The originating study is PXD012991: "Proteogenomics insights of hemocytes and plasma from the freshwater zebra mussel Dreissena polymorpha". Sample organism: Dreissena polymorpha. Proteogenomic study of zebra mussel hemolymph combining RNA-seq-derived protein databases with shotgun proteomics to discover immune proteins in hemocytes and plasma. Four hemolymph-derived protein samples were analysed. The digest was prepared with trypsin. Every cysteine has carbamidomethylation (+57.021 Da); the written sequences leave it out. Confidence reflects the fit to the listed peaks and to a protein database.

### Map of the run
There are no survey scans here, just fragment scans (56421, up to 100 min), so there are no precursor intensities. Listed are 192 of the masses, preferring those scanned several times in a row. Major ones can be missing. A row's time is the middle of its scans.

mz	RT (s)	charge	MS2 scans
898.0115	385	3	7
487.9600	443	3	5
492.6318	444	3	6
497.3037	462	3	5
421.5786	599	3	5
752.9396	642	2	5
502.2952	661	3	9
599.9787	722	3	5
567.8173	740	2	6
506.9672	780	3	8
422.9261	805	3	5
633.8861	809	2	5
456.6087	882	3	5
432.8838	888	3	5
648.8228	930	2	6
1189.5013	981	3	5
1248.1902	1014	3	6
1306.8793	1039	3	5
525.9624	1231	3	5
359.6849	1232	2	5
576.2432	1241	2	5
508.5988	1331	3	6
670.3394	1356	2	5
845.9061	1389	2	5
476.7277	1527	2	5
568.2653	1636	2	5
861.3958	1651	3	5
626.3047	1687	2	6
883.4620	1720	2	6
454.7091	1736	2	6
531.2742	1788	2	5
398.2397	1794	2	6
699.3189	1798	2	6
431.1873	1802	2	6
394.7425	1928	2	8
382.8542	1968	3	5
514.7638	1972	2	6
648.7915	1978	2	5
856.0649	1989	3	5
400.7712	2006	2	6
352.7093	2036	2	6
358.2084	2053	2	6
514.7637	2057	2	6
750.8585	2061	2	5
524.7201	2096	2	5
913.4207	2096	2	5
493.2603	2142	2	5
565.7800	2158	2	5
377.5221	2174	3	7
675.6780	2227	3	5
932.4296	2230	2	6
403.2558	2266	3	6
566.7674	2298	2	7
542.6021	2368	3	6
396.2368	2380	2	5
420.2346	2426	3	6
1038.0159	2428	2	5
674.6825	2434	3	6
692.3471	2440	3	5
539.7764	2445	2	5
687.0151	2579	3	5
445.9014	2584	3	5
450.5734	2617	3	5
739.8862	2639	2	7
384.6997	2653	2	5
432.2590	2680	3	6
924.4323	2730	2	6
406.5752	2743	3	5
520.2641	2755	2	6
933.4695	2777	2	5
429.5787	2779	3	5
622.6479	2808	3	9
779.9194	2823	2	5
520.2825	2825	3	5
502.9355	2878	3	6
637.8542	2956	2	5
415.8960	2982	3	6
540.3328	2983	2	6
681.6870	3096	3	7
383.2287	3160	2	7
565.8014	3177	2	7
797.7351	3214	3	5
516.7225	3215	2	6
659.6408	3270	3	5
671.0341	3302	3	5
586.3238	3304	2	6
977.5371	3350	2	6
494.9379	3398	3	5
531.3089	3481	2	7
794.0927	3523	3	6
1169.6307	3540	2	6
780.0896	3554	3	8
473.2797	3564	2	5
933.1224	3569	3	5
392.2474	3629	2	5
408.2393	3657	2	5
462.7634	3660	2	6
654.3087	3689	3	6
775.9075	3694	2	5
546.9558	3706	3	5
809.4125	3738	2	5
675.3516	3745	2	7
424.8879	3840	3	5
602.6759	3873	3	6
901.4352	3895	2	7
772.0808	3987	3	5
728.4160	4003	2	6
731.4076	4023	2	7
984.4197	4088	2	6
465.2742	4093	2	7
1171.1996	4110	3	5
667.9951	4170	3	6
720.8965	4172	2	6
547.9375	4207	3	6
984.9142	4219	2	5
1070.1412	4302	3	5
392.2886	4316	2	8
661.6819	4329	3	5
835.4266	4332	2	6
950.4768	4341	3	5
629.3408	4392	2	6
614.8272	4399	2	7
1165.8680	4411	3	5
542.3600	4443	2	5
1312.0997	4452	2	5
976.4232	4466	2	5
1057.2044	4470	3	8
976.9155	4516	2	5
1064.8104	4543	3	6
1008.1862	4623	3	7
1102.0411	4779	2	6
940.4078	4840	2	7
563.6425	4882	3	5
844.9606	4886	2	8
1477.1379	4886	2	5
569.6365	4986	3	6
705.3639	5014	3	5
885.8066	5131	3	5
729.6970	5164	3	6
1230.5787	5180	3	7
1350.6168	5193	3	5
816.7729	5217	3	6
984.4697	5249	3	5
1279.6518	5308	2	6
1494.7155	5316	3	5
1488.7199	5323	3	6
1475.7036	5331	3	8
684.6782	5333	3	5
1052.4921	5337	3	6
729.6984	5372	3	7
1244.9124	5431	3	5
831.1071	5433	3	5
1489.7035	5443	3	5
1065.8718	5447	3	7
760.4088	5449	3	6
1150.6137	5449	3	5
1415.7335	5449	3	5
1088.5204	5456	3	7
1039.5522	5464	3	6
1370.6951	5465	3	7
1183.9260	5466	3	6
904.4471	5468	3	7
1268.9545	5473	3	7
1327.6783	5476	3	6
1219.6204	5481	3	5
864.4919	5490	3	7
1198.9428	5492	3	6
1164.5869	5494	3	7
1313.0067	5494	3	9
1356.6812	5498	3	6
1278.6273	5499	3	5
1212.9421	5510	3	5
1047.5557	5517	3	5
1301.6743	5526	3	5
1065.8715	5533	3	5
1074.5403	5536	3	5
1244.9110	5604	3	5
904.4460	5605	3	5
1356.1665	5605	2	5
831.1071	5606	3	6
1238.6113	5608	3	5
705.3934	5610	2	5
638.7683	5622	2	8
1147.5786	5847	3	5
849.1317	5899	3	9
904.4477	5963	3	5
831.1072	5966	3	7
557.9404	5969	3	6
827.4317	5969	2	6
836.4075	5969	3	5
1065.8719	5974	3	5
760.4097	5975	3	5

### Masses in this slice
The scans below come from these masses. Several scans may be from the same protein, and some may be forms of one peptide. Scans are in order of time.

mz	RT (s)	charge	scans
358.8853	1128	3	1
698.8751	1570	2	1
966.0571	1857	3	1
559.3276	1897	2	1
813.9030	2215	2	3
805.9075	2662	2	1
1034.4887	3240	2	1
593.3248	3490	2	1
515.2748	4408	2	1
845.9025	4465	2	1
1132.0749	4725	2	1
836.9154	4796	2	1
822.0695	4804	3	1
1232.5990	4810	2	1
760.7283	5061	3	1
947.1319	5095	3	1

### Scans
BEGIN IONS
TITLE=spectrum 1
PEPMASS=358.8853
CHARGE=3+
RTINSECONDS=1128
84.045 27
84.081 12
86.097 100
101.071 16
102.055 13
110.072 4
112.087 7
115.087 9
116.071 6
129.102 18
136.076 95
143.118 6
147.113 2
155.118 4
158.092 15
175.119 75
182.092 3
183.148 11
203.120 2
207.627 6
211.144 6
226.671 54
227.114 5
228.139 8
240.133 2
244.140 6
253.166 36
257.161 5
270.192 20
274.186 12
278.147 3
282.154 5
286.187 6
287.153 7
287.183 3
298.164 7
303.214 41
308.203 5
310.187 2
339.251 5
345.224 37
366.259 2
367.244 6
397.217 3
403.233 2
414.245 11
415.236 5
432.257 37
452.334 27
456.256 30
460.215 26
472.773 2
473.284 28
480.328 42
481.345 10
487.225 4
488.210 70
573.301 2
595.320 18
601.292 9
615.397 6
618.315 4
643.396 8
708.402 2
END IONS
Ions assigned: 84.05 immonium E-H2O, 84.08 immonium K-NH3, 86.10 immonium L/I, 102.06 immonium E, 112.09 immonium R-NH3, 136.08 immonium Y, 158.09 y1-NH3, 175.12 y1, 183.15 int(PL-CO), 207.63 y3-H2O++, 211.14 int(PL), 253.17 b2-NH3, 270.19 b2, 286.19 y2-NH3, 298.16 y4++, 303.21 y2, 339.25 a3, 367.24 b3, 403.23 y6++, 414.25 y3-H2O, 432.26 y3, 452.33 a4, 472.77 y7-NH3++, 480.33 b4, 595.32 y4, 615.40 a5, 643.40 b5, 708.40 y5
Best hit: LRPLYEKR, high, 99%
From: 40S ribosomal protein S6 (DPMN_110450, A0A9D4KD07)

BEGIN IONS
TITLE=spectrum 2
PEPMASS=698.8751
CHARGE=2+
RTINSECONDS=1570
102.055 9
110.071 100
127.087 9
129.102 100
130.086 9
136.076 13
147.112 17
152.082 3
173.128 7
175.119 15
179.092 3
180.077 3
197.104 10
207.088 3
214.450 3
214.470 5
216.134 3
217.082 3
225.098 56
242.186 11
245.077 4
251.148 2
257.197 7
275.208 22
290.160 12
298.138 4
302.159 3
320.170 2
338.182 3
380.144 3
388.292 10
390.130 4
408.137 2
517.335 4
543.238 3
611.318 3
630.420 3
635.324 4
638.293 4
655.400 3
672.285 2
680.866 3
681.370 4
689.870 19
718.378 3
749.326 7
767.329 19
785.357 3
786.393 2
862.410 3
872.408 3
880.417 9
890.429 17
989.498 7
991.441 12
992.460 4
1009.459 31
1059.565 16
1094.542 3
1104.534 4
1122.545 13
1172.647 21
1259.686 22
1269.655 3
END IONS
Ions assigned: 102.06 immonium E, 110.07 immonium H, 129.10 y1-H2O, 130.09 y1-NH3, 147.11 y1, 197.10 a2, 207.09 b2-H2O, 225.10 b2, 242.19 int(IK), 257.20 y2-H2O, 275.21 y2, 320.17 b3-H2O, 338.18 b3, 388.29 y3, 517.34 y4, 630.42 y5, 638.29 b6, 689.87 precursor-H2O++, 749.33 b7-H2O, 767.33 b7, 862.41 b8-H2O, 880.42 b8, 991.44 b9-H2O, 1009.46 b9, 1059.57 y9, 1094.54 a10, 1104.53 b10-H2O, 1122.55 b10, 1172.65 y10, 1259.69 y11
Best hit: HSLGNEEIEIKK, high, 99%
From: RRM domain-containing protein (DPMN_181670, A0A9D4DFQ5)

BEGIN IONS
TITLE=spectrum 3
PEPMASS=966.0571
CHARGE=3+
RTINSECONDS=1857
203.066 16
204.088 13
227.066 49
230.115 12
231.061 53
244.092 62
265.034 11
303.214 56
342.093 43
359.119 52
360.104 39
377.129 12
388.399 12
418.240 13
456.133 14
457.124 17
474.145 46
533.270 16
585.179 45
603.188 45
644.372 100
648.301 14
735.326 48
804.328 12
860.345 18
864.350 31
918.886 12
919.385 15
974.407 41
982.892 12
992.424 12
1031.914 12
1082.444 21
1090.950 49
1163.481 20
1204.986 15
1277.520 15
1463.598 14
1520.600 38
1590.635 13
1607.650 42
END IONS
Ions assigned: 203.07 int(SD), 227.07 b2-H2O, 230.12 int(QT), 231.06 int(DD), 244.09 int(DQ), 303.21 y2, 342.09 b3-H2O, 359.12 int(DDQ), 360.10 b3, 418.24 y3, 474.15 int(DDQD), 533.27 y4, 585.18 b5-H2O, 603.19 b5, 648.30 y5, 735.33 y6, 804.33 y15++, 918.89 y17++, 919.39 y17++ isotope, 974.41 y8-H2O, 992.42 y8, 1031.91 y19-NH3++, 1082.44 y20-NH3++, 1090.95 y20++, 1163.48 y10, 1277.52 y11, 1463.60 y13, 1520.60 y14, 1590.64 y15-NH3, 1607.65 y15
Best hit: (ac)-SDDQDITDQTQSGGENGNQESDDDRK, high, 99%
From: RRM domain-containing protein (DPMN_181670, A0A9D4DFQ5)

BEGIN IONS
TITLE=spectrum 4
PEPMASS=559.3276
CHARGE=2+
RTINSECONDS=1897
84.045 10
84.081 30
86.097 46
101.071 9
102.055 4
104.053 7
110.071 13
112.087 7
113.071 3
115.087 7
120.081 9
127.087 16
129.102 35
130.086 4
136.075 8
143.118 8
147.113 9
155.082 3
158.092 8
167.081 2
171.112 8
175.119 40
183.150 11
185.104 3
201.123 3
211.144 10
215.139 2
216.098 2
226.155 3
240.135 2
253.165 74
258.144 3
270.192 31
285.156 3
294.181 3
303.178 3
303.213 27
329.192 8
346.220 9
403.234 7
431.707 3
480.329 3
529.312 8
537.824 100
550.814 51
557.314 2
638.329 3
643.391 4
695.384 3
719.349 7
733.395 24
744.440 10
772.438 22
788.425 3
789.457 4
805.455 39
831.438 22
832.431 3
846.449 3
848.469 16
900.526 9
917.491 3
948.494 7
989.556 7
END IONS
Relative to scan 1, the neutral mass is about 43.01 Da heavier. Recurring here: scan 1's b2, b4, b5 and y1. Moved by the same mass: scan 1's y2 to 346.22, y4 to 638.33.
Ions assigned: 84.05 immonium E-H2O, 86.10 immonium L/I, 102.06 immonium E, 112.09 immonium R-NH3, 136.08 immonium Y, 158.09 y1-NH3, 175.12 y1, 183.15 int(PL-CO), 211.14 int(PL), 253.17 b2-NH3, 270.19 b2, 329.19 y2-NH3, 346.22 y2, 480.33 b4, 550.81 precursor-NH3++, 638.33 y4, 643.39 b5, 733.40 y5-H2O, 744.44 a6, 772.44 b6, 831.44 y6-NH3, 848.47 y6
Best hit: LRPLYEK(carb)R, fairly high, 90%
From: 40S ribosomal protein S6 (DPMN_110450, A0A9D4KD07)

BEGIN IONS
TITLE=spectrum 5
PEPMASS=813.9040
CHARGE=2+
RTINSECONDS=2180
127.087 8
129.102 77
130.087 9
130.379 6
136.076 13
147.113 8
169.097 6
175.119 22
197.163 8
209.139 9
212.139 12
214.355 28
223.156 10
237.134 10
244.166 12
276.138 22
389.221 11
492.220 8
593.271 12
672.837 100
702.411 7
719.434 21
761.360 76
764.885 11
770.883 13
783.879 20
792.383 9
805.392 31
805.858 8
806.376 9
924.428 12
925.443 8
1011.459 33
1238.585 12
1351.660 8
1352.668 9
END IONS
Ions assigned: 129.10 y1-H2O, 130.09 y1-NH3, 136.08 immonium Y, 147.11 y1, 212.14 b2-CH4SO, 276.14 b2, 389.22 b3, 492.22 y4, 593.27 y5, 761.36 y7, 805.39 precursor-NH3++, 924.43 y8, 1011.46 y9, 1238.59 y11, 1351.66 y12, 1352.67 y12 isotope
Best hit: M(ox)KLNISYPATGCQK, high, 99%
From: 40S ribosomal protein S6 (DPMN_110450, A0A9D4KD07)

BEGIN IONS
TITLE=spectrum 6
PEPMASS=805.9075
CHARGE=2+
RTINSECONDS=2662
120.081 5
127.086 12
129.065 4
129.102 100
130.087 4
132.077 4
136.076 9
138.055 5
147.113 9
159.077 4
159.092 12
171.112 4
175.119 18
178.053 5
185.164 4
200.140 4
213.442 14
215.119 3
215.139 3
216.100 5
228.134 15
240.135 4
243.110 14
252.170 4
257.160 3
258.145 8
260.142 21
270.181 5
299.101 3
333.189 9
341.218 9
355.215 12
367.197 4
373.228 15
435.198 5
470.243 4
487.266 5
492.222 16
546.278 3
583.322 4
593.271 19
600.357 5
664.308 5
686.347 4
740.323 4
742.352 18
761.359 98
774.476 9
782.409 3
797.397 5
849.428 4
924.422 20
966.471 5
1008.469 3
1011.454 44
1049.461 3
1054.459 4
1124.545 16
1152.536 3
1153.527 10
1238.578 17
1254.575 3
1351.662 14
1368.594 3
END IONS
Compared with scan 5, the neutral mass is about 15.99 Da lighter. Recurring here: that scan's y1, y4, y5, y7, y8, y9, y11 and y12. Moved by the same mass: scan 5's b2 to 260.14, b3 to 373.23.
Ions assigned: 129.10 y1-H2O, 130.09 y1-NH3, 136.08 immonium Y, 147.11 y1, 159.08 int(TG), 200.14 int(LN-CO), 228.13 int(LN), 257.16 y2-H2O, 258.15 y2-NH3, 260.14 b2, 341.22 int(LNI), 355.22 b3-H2O, 373.23 b3, 435.20 y3, 470.24 b4-NH3, 487.27 b4, 492.22 y4, 583.32 b5-NH3, 593.27 y5, 600.36 b5, 664.31 y6, 761.36 y7, 797.40 precursor-NH3++, 924.42 y8, 1011.45 y9, 1124.55 y10, 1238.58 y11, 1351.66 y12
Best hit: MKLNISYPATGCQK, high, 99%
From: 40S ribosomal protein S6 (DPMN_110450, A0A9D4KD07)

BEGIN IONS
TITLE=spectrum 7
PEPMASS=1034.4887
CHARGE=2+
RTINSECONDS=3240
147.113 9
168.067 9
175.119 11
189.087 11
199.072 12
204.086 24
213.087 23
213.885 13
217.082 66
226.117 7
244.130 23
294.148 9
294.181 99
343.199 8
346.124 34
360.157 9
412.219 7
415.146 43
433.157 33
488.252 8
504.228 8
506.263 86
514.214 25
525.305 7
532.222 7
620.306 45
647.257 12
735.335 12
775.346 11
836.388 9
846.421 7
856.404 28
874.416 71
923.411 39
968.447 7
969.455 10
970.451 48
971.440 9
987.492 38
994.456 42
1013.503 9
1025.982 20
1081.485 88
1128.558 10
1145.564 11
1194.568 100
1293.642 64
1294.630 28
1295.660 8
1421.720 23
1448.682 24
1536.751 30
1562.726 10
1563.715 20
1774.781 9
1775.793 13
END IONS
Ions assigned: 147.11 y1, 189.09 a2, 199.07 b2-H2O, 213.09 int(PD), 217.08 b2, 244.13 int(DK), 294.18 y2, 343.20 int(VDK), 346.12 b3, 360.16 int(PDF), 415.15 b4-H2O, 433.16 b4, 488.25 y4-H2O, 504.23 a5, 506.26 y4, 514.21 b5-H2O, 532.22 b5, 620.31 y5, 647.26 b6, 735.34 y6, 775.35 b7, 836.39 y7, 846.42 a8, 856.40 b8-H2O, 874.42 b8, 923.41 y8, 987.49 b9, 994.46 y9, 1025.98 precursor-NH3++, 1081.49 y10, 1128.56 b11-NH3, 1145.56 b11, 1194.57 y11, 1293.64 y12, 1421.72 y13, 1448.68 b14, 1536.75 y14, 1562.73 b15, 1774.78 b17, 1775.79 b17 isotope
Best hit: SEESVDKVLSASTDNPDFK, high, 99%
From: RRM domain-containing protein (DPMN_181670, A0A9D4DFQ5)

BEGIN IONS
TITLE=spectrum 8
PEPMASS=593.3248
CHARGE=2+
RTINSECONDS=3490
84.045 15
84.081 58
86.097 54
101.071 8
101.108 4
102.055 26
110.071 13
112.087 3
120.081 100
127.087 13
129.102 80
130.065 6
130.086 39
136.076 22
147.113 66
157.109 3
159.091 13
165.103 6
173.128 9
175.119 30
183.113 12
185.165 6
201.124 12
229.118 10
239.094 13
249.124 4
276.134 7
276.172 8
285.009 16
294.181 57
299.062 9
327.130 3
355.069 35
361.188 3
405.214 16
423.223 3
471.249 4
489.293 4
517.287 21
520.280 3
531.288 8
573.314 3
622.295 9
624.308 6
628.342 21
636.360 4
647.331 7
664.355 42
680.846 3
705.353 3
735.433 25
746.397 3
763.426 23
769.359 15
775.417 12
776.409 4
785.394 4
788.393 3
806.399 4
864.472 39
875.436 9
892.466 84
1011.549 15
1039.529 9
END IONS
Ions assigned: 84.05 immonium E-H2O, 84.08 immonium K-NH3, 101.11 immonium K, 102.06 immonium E, 112.09 immonium R-NH3, 120.08 immonium F, 129.10 y1-H2O, 130.09 y1-NH3, 147.11 y1, 201.12 int(VE-CO), 229.12 int(VE), 276.17 y2-H2O, 294.18 y2, 361.19 int(NFV), 405.21 y3-H2O, 423.22 y3, 489.29 a4, 517.29 b4, 636.36 a5, 647.33 b5-NH3, 664.36 b5, 735.43 a6, 746.40 b6-NH3, 763.43 b6, 864.47 a7, 875.44 b7-NH3, 892.47 b7, 1039.53 b8
Best hit: RNFVFVEFK, high, 99%
From: RRM domain-containing protein (DPMN_181670, A0A9D4DFQ5)

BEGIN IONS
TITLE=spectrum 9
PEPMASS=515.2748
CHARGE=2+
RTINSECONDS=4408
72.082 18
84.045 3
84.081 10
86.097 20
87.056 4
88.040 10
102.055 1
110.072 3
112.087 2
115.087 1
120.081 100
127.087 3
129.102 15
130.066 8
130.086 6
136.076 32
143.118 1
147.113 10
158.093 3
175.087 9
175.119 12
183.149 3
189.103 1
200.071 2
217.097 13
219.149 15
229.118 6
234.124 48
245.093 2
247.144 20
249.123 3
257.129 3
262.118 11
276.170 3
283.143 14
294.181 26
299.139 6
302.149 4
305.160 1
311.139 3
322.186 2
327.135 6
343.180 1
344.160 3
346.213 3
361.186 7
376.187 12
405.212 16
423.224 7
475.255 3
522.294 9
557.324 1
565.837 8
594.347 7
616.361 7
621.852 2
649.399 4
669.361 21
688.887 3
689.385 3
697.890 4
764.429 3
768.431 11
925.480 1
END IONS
Compared with scan 8, this peptide measures about 156.10 Da lighter. Shared peaks include that scan's y1, y2 and y3. Moved by the same mass: that scan's b4 to 361.19 (b3 here).
Ions assigned: 72.08 immonium V, 84.05 immonium E-H2O, 84.08 immonium K-NH3, 87.06 a1, 102.06 immonium E, 120.08 immonium F, 129.10 y1-H2O, 130.09 y1-NH3, 147.11 y1, 219.15 int(FV-CO), 229.12 int(VE), 234.12 a2, 245.09 b2-NH3, 247.14 int(FV), 262.12 b2, 276.17 y2-H2O, 294.18 y2, 343.18 b3-H2O, 344.16 b3-NH3, 346.21 int(VFV), 361.19 b3, 376.19 int(FVE), 405.21 y3-H2O, 423.22 y3, 475.26 int(VFVE), 522.29 y4, 669.36 y5, 768.43 y6
Best hit: NFVFVEFK, high, 99%
From: RRM domain-containing protein (DPMN_181670, A0A9D4DFQ5)

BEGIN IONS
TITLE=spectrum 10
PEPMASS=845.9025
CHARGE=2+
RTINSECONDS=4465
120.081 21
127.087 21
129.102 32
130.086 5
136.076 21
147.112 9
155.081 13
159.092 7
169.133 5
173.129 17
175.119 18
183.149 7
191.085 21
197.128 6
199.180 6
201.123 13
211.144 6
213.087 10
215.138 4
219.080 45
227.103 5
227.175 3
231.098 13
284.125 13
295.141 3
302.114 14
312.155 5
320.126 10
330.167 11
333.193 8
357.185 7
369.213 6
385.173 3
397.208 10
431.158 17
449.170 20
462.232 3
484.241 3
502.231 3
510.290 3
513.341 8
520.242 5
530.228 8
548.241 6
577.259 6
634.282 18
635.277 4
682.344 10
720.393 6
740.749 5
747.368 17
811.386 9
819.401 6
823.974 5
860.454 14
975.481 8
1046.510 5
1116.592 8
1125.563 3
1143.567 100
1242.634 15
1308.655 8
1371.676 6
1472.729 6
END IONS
Ions assigned: 129.10 y1-H2O, 130.09 y1-NH3, 147.11 y1, 155.08 b2-CH4SO, 159.09 immonium W, 169.13 int(VP-CO), 191.09 a2, 197.13 int(VP), 199.18 int(IL-CO), 213.09 int(TE-H2O), 219.08 b2, 227.18 int(IL), 231.10 int(TE), 284.13 int(PAD), 302.11 b3-H2O, 312.16 int(TEV-H2O), 320.13 b3, 330.17 int(TEV), 333.19 y2, 385.17 b4-CH4SO, 397.21 int(EVPA), 431.16 b4-H2O, 449.17 b4, 462.23 y3, 484.24 b5-CH4SO, 510.29 int(PADIL), 520.24 a5, 530.23 b5-H2O, 548.24 b5, 577.26 y4, 634.28 y5, 747.37 y6, 860.45 y7, 975.48 y8, 1046.51 y9, 1125.56 y10-H2O, 1143.57 y10, 1242.63 y11, 1371.68 y12, 1472.73 y13
Best hit: M(ox)ATEVPADILGDEWK, high, 99%
From: 40S ribosomal protein S6 (DPMN_110450, A0A9D4KD07)

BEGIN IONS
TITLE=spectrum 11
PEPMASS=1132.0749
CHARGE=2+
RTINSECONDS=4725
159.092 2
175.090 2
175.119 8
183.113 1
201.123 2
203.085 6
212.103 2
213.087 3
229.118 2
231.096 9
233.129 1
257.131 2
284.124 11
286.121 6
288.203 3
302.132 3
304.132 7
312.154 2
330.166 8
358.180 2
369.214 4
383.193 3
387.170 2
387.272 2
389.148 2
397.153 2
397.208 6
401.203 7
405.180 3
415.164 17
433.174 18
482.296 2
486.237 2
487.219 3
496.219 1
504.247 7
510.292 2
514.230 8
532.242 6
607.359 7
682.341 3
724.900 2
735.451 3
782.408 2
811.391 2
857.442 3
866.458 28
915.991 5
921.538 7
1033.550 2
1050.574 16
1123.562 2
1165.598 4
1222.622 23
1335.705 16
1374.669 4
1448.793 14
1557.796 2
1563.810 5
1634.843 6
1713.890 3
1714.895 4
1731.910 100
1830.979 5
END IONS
Ions assigned: 159.09 immonium W, 175.09 a2, 175.12 y1, 201.12 int(EV-CO), 203.09 b2, 213.09 int(TE-H2O), 229.12 int(EV), 231.10 int(TE), 284.12 int(PAD), 286.12 b3-H2O, 288.20 y2, 304.13 b3, 312.15 int(TEV-H2O), 330.17 int(TEV), 383.19 int(VPAD), 387.27 y3, 397.21 int(EVPA), 401.20 int(ATEV), 405.18 a4, 415.16 b4-H2O, 433.17 b4, 504.25 a5, 510.29 int(PADIL), 514.23 b5-H2O, 532.24 b5, 607.36 y5, 724.90 y12++, 735.45 y6, 782.41 y13++, 866.46 y15++, 915.99 y16++, 921.54 y7, 1033.55 y8-NH3, 1050.57 y8, 1123.56 precursor-NH3++, 1165.60 y9, 1222.62 y10, 1335.71 y11, 1448.79 y12, 1563.81 y13, 1634.84 y14, 1713.89 y15-H2O, 1714.90 y15-NH3, 1731.91 y15, 1830.98 y16
Best hit: MATEVPADILGDEWKGYVLR, high, 99%
From: 40S ribosomal protein S6 (DPMN_110450, A0A9D4KD07)

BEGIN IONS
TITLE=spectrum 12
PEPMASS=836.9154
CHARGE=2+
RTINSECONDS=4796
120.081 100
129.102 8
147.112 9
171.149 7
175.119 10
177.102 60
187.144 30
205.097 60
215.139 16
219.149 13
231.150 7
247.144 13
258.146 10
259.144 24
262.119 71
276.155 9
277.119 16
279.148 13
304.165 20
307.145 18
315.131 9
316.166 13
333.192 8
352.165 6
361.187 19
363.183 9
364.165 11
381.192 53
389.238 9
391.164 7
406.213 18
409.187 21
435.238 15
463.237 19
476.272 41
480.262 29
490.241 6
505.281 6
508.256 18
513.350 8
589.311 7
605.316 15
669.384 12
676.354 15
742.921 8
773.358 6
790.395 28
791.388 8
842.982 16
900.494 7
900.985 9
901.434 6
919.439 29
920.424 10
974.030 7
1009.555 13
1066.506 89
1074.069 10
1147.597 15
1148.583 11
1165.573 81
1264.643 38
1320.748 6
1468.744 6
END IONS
Ions assigned: 120.08 immonium F, 129.10 y1-H2O, 147.11 y1, 177.10 a2, 205.10 b2, 219.15 int(FV-CO), 247.14 int(FV), 258.15 y2-H2O, 262.12 b3, 276.16 y2, 277.12 int(FE), 304.17 int(GFV), 315.13 int(ENA), 352.17 int(FGF), 381.19 a4, 389.24 y3, 391.16 int(FEN), 409.19 b4, 476.27 y4, 480.26 a5, 490.24 b5-H2O, 508.26 b5, 589.31 b6-H2O, 605.32 y5, 676.35 y6, 790.40 y7, 901.43 y8-H2O, 919.44 y8, 1066.51 y9, 1165.57 y10, 1264.64 y11, 1468.74 y13
Best hit: GFGFVVFENAESLEK, high, 99%
From: RRM domain-containing protein (DPMN_181670, A0A9D4DFQ5)

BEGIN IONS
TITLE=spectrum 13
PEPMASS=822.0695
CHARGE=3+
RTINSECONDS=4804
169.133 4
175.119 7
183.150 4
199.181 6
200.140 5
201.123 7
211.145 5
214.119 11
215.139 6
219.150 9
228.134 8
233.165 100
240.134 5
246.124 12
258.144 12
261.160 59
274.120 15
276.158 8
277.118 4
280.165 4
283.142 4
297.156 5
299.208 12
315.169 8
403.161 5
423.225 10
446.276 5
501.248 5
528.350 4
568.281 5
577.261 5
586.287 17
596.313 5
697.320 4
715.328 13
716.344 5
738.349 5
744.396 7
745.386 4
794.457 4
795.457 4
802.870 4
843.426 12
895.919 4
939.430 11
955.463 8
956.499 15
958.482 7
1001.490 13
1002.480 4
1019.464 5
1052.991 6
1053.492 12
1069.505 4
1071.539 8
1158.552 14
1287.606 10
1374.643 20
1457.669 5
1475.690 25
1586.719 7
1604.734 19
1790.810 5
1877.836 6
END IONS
Ions assigned: 201.12 int(IS), 214.12 int(VGG), 228.13 int(GGI), 233.17 a2, 246.12 int(SW-CO), 258.14 y2-H2O, 261.16 b2, 274.12 int(SW), 276.16 y2, 277.12 int(FE), 315.17 int(GGIS), 403.16 int(SWE), 423.23 y3, 568.28 y4-H2O, 586.29 y4, 697.32 y5-H2O, 715.33 y5, 738.35 y12++, 802.87 y13++, 843.43 y6, 895.92 y14++, 939.43 y15++, 956.50 y7, 1052.99 y18++, 1053.49 y18++ isotope, 1071.54 y8, 1158.55 y9, 1287.61 y10, 1374.64 y11, 1457.67 y12-H2O, 1475.69 y12, 1586.72 y13-H2O, 1604.73 y13, 1790.81 y14, 1877.84 y15
Best hit: LFVGGISWETSESDLKEYFEK, high, 99%
From: RRM domain-containing protein (DPMN_181670, A0A9D4DFQ5)

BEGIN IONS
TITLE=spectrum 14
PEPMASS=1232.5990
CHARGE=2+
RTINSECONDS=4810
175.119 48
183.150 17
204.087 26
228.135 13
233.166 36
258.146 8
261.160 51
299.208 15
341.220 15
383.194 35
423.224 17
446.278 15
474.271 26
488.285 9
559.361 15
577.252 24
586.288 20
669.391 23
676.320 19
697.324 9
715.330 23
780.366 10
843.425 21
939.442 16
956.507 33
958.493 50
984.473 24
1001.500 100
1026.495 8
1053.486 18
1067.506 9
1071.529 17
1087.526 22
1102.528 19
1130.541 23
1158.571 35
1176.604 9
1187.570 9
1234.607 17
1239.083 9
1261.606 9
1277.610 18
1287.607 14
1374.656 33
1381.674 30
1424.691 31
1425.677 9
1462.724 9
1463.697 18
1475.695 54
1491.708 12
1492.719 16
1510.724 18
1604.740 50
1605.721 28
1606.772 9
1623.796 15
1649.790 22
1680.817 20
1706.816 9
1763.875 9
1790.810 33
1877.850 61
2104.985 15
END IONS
Same neutral mass as scan 13, at another charge and at about the same time. Recurring here: scan 13's y8, y9, y10, y11, y12, y13, y14 and y15.
Ions assigned: 228.14 int(GGI), 233.17 a2, 258.15 y2-H2O, 261.16 b2, 423.22 y3, 446.28 a5, 474.27 b5, 586.29 y4, 697.32 y5-H2O, 715.33 y5, 843.43 y6, 956.51 y7, 1071.53 y8, 1102.53 y19++, 1158.57 y9, 1287.61 y10, 1374.66 y11, 1475.70 y12, 1604.74 y13, 1790.81 y14, 1877.85 y15, 2104.99 y18
Best hit: LFVGGISWETSESDLKEYFEK, high, 99%
From: RRM domain-containing protein (DPMN_181670, A0A9D4DFQ5)

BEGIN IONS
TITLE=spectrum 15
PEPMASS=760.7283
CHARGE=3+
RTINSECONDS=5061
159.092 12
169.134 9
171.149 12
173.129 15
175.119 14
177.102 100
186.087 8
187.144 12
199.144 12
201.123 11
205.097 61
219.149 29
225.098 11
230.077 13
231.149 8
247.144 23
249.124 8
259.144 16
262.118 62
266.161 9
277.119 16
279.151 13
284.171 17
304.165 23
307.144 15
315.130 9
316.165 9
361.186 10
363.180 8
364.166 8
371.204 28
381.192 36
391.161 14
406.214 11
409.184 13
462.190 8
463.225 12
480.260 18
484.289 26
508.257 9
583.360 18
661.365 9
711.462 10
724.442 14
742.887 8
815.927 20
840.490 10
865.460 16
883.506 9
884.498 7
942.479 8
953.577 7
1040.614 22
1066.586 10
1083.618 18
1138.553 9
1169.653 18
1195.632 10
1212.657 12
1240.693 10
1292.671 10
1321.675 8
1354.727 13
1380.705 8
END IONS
Ions assigned: nothing assigned
Best hit: unknown

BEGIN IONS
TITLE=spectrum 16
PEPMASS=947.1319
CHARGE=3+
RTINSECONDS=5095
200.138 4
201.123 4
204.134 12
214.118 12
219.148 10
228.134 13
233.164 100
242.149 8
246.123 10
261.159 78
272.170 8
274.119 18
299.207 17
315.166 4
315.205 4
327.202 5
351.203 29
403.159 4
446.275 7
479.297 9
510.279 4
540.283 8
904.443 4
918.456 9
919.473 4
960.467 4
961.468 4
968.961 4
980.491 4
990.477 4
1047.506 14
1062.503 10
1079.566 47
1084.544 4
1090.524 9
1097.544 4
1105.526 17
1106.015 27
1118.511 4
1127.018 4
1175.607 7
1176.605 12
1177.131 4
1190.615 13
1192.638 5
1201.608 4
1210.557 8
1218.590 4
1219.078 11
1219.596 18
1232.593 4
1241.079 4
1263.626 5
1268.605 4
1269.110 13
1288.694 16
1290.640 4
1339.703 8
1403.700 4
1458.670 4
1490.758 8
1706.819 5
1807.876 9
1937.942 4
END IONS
Ions assigned: nothing assigned
Best hit: unknown

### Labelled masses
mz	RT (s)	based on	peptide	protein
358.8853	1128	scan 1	LRPLYEKR	40S ribosomal protein S6 (A0A9D4KD07)
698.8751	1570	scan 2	HSLGNEEIEIKK	RRM domain-containing protein (A0A9D4DFQ5)
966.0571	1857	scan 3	(ac)-SDDQDITDQTQSGGENGNQESDDDRK	RRM domain-containing protein (A0A9D4DFQ5)
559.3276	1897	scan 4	LRPLYEK(carb)R	40S ribosomal protein S6 (A0A9D4KD07)
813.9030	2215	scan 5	M(ox)KLNISYPATGCQK	40S ribosomal protein S6 (A0A9D4KD07)
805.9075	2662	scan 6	MKLNISYPATGCQK	40S ribosomal protein S6 (A0A9D4KD07)
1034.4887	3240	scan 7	SEESVDKVLSASTDNPDFK	RRM domain-containing protein (A0A9D4DFQ5)
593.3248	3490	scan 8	RNFVFVEFK	RRM domain-containing protein (A0A9D4DFQ5)
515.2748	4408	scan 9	NFVFVEFK	RRM domain-containing protein (A0A9D4DFQ5)
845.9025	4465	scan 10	M(ox)ATEVPADILGDEWK	40S ribosomal protein S6 (A0A9D4KD07)
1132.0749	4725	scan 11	MATEVPADILGDEWKGYVLR	40S ribosomal protein S6 (A0A9D4KD07)
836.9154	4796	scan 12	GFGFVVFENAESLEK	RRM domain-containing protein (A0A9D4DFQ5)
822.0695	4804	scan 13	LFVGGISWETSESDLKEYFEK	RRM domain-containing protein (A0A9D4DFQ5)
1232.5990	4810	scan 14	LFVGGISWETSESDLKEYFEK	RRM domain-containing protein (A0A9D4DFQ5)
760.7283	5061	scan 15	unlabelled	-
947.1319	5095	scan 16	unlabelled	-

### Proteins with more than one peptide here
- Scans 1, 4, 5, 6, 10 and 11: 4 peptides of 40S ribosomal protein S6 (DPMN_110450, A0A9D4KD07). These scans cover residues 1-14 and 24-51 of its 247 residues.
- Scans 2, 3, 7, 8, 9, 12, 13 and 14: 7 peptides of RRM domain-containing protein (DPMN_181670, A0A9D4DFQ5). These scans cover residues 2-48, 68-82 and 155-194 of its 333 residues.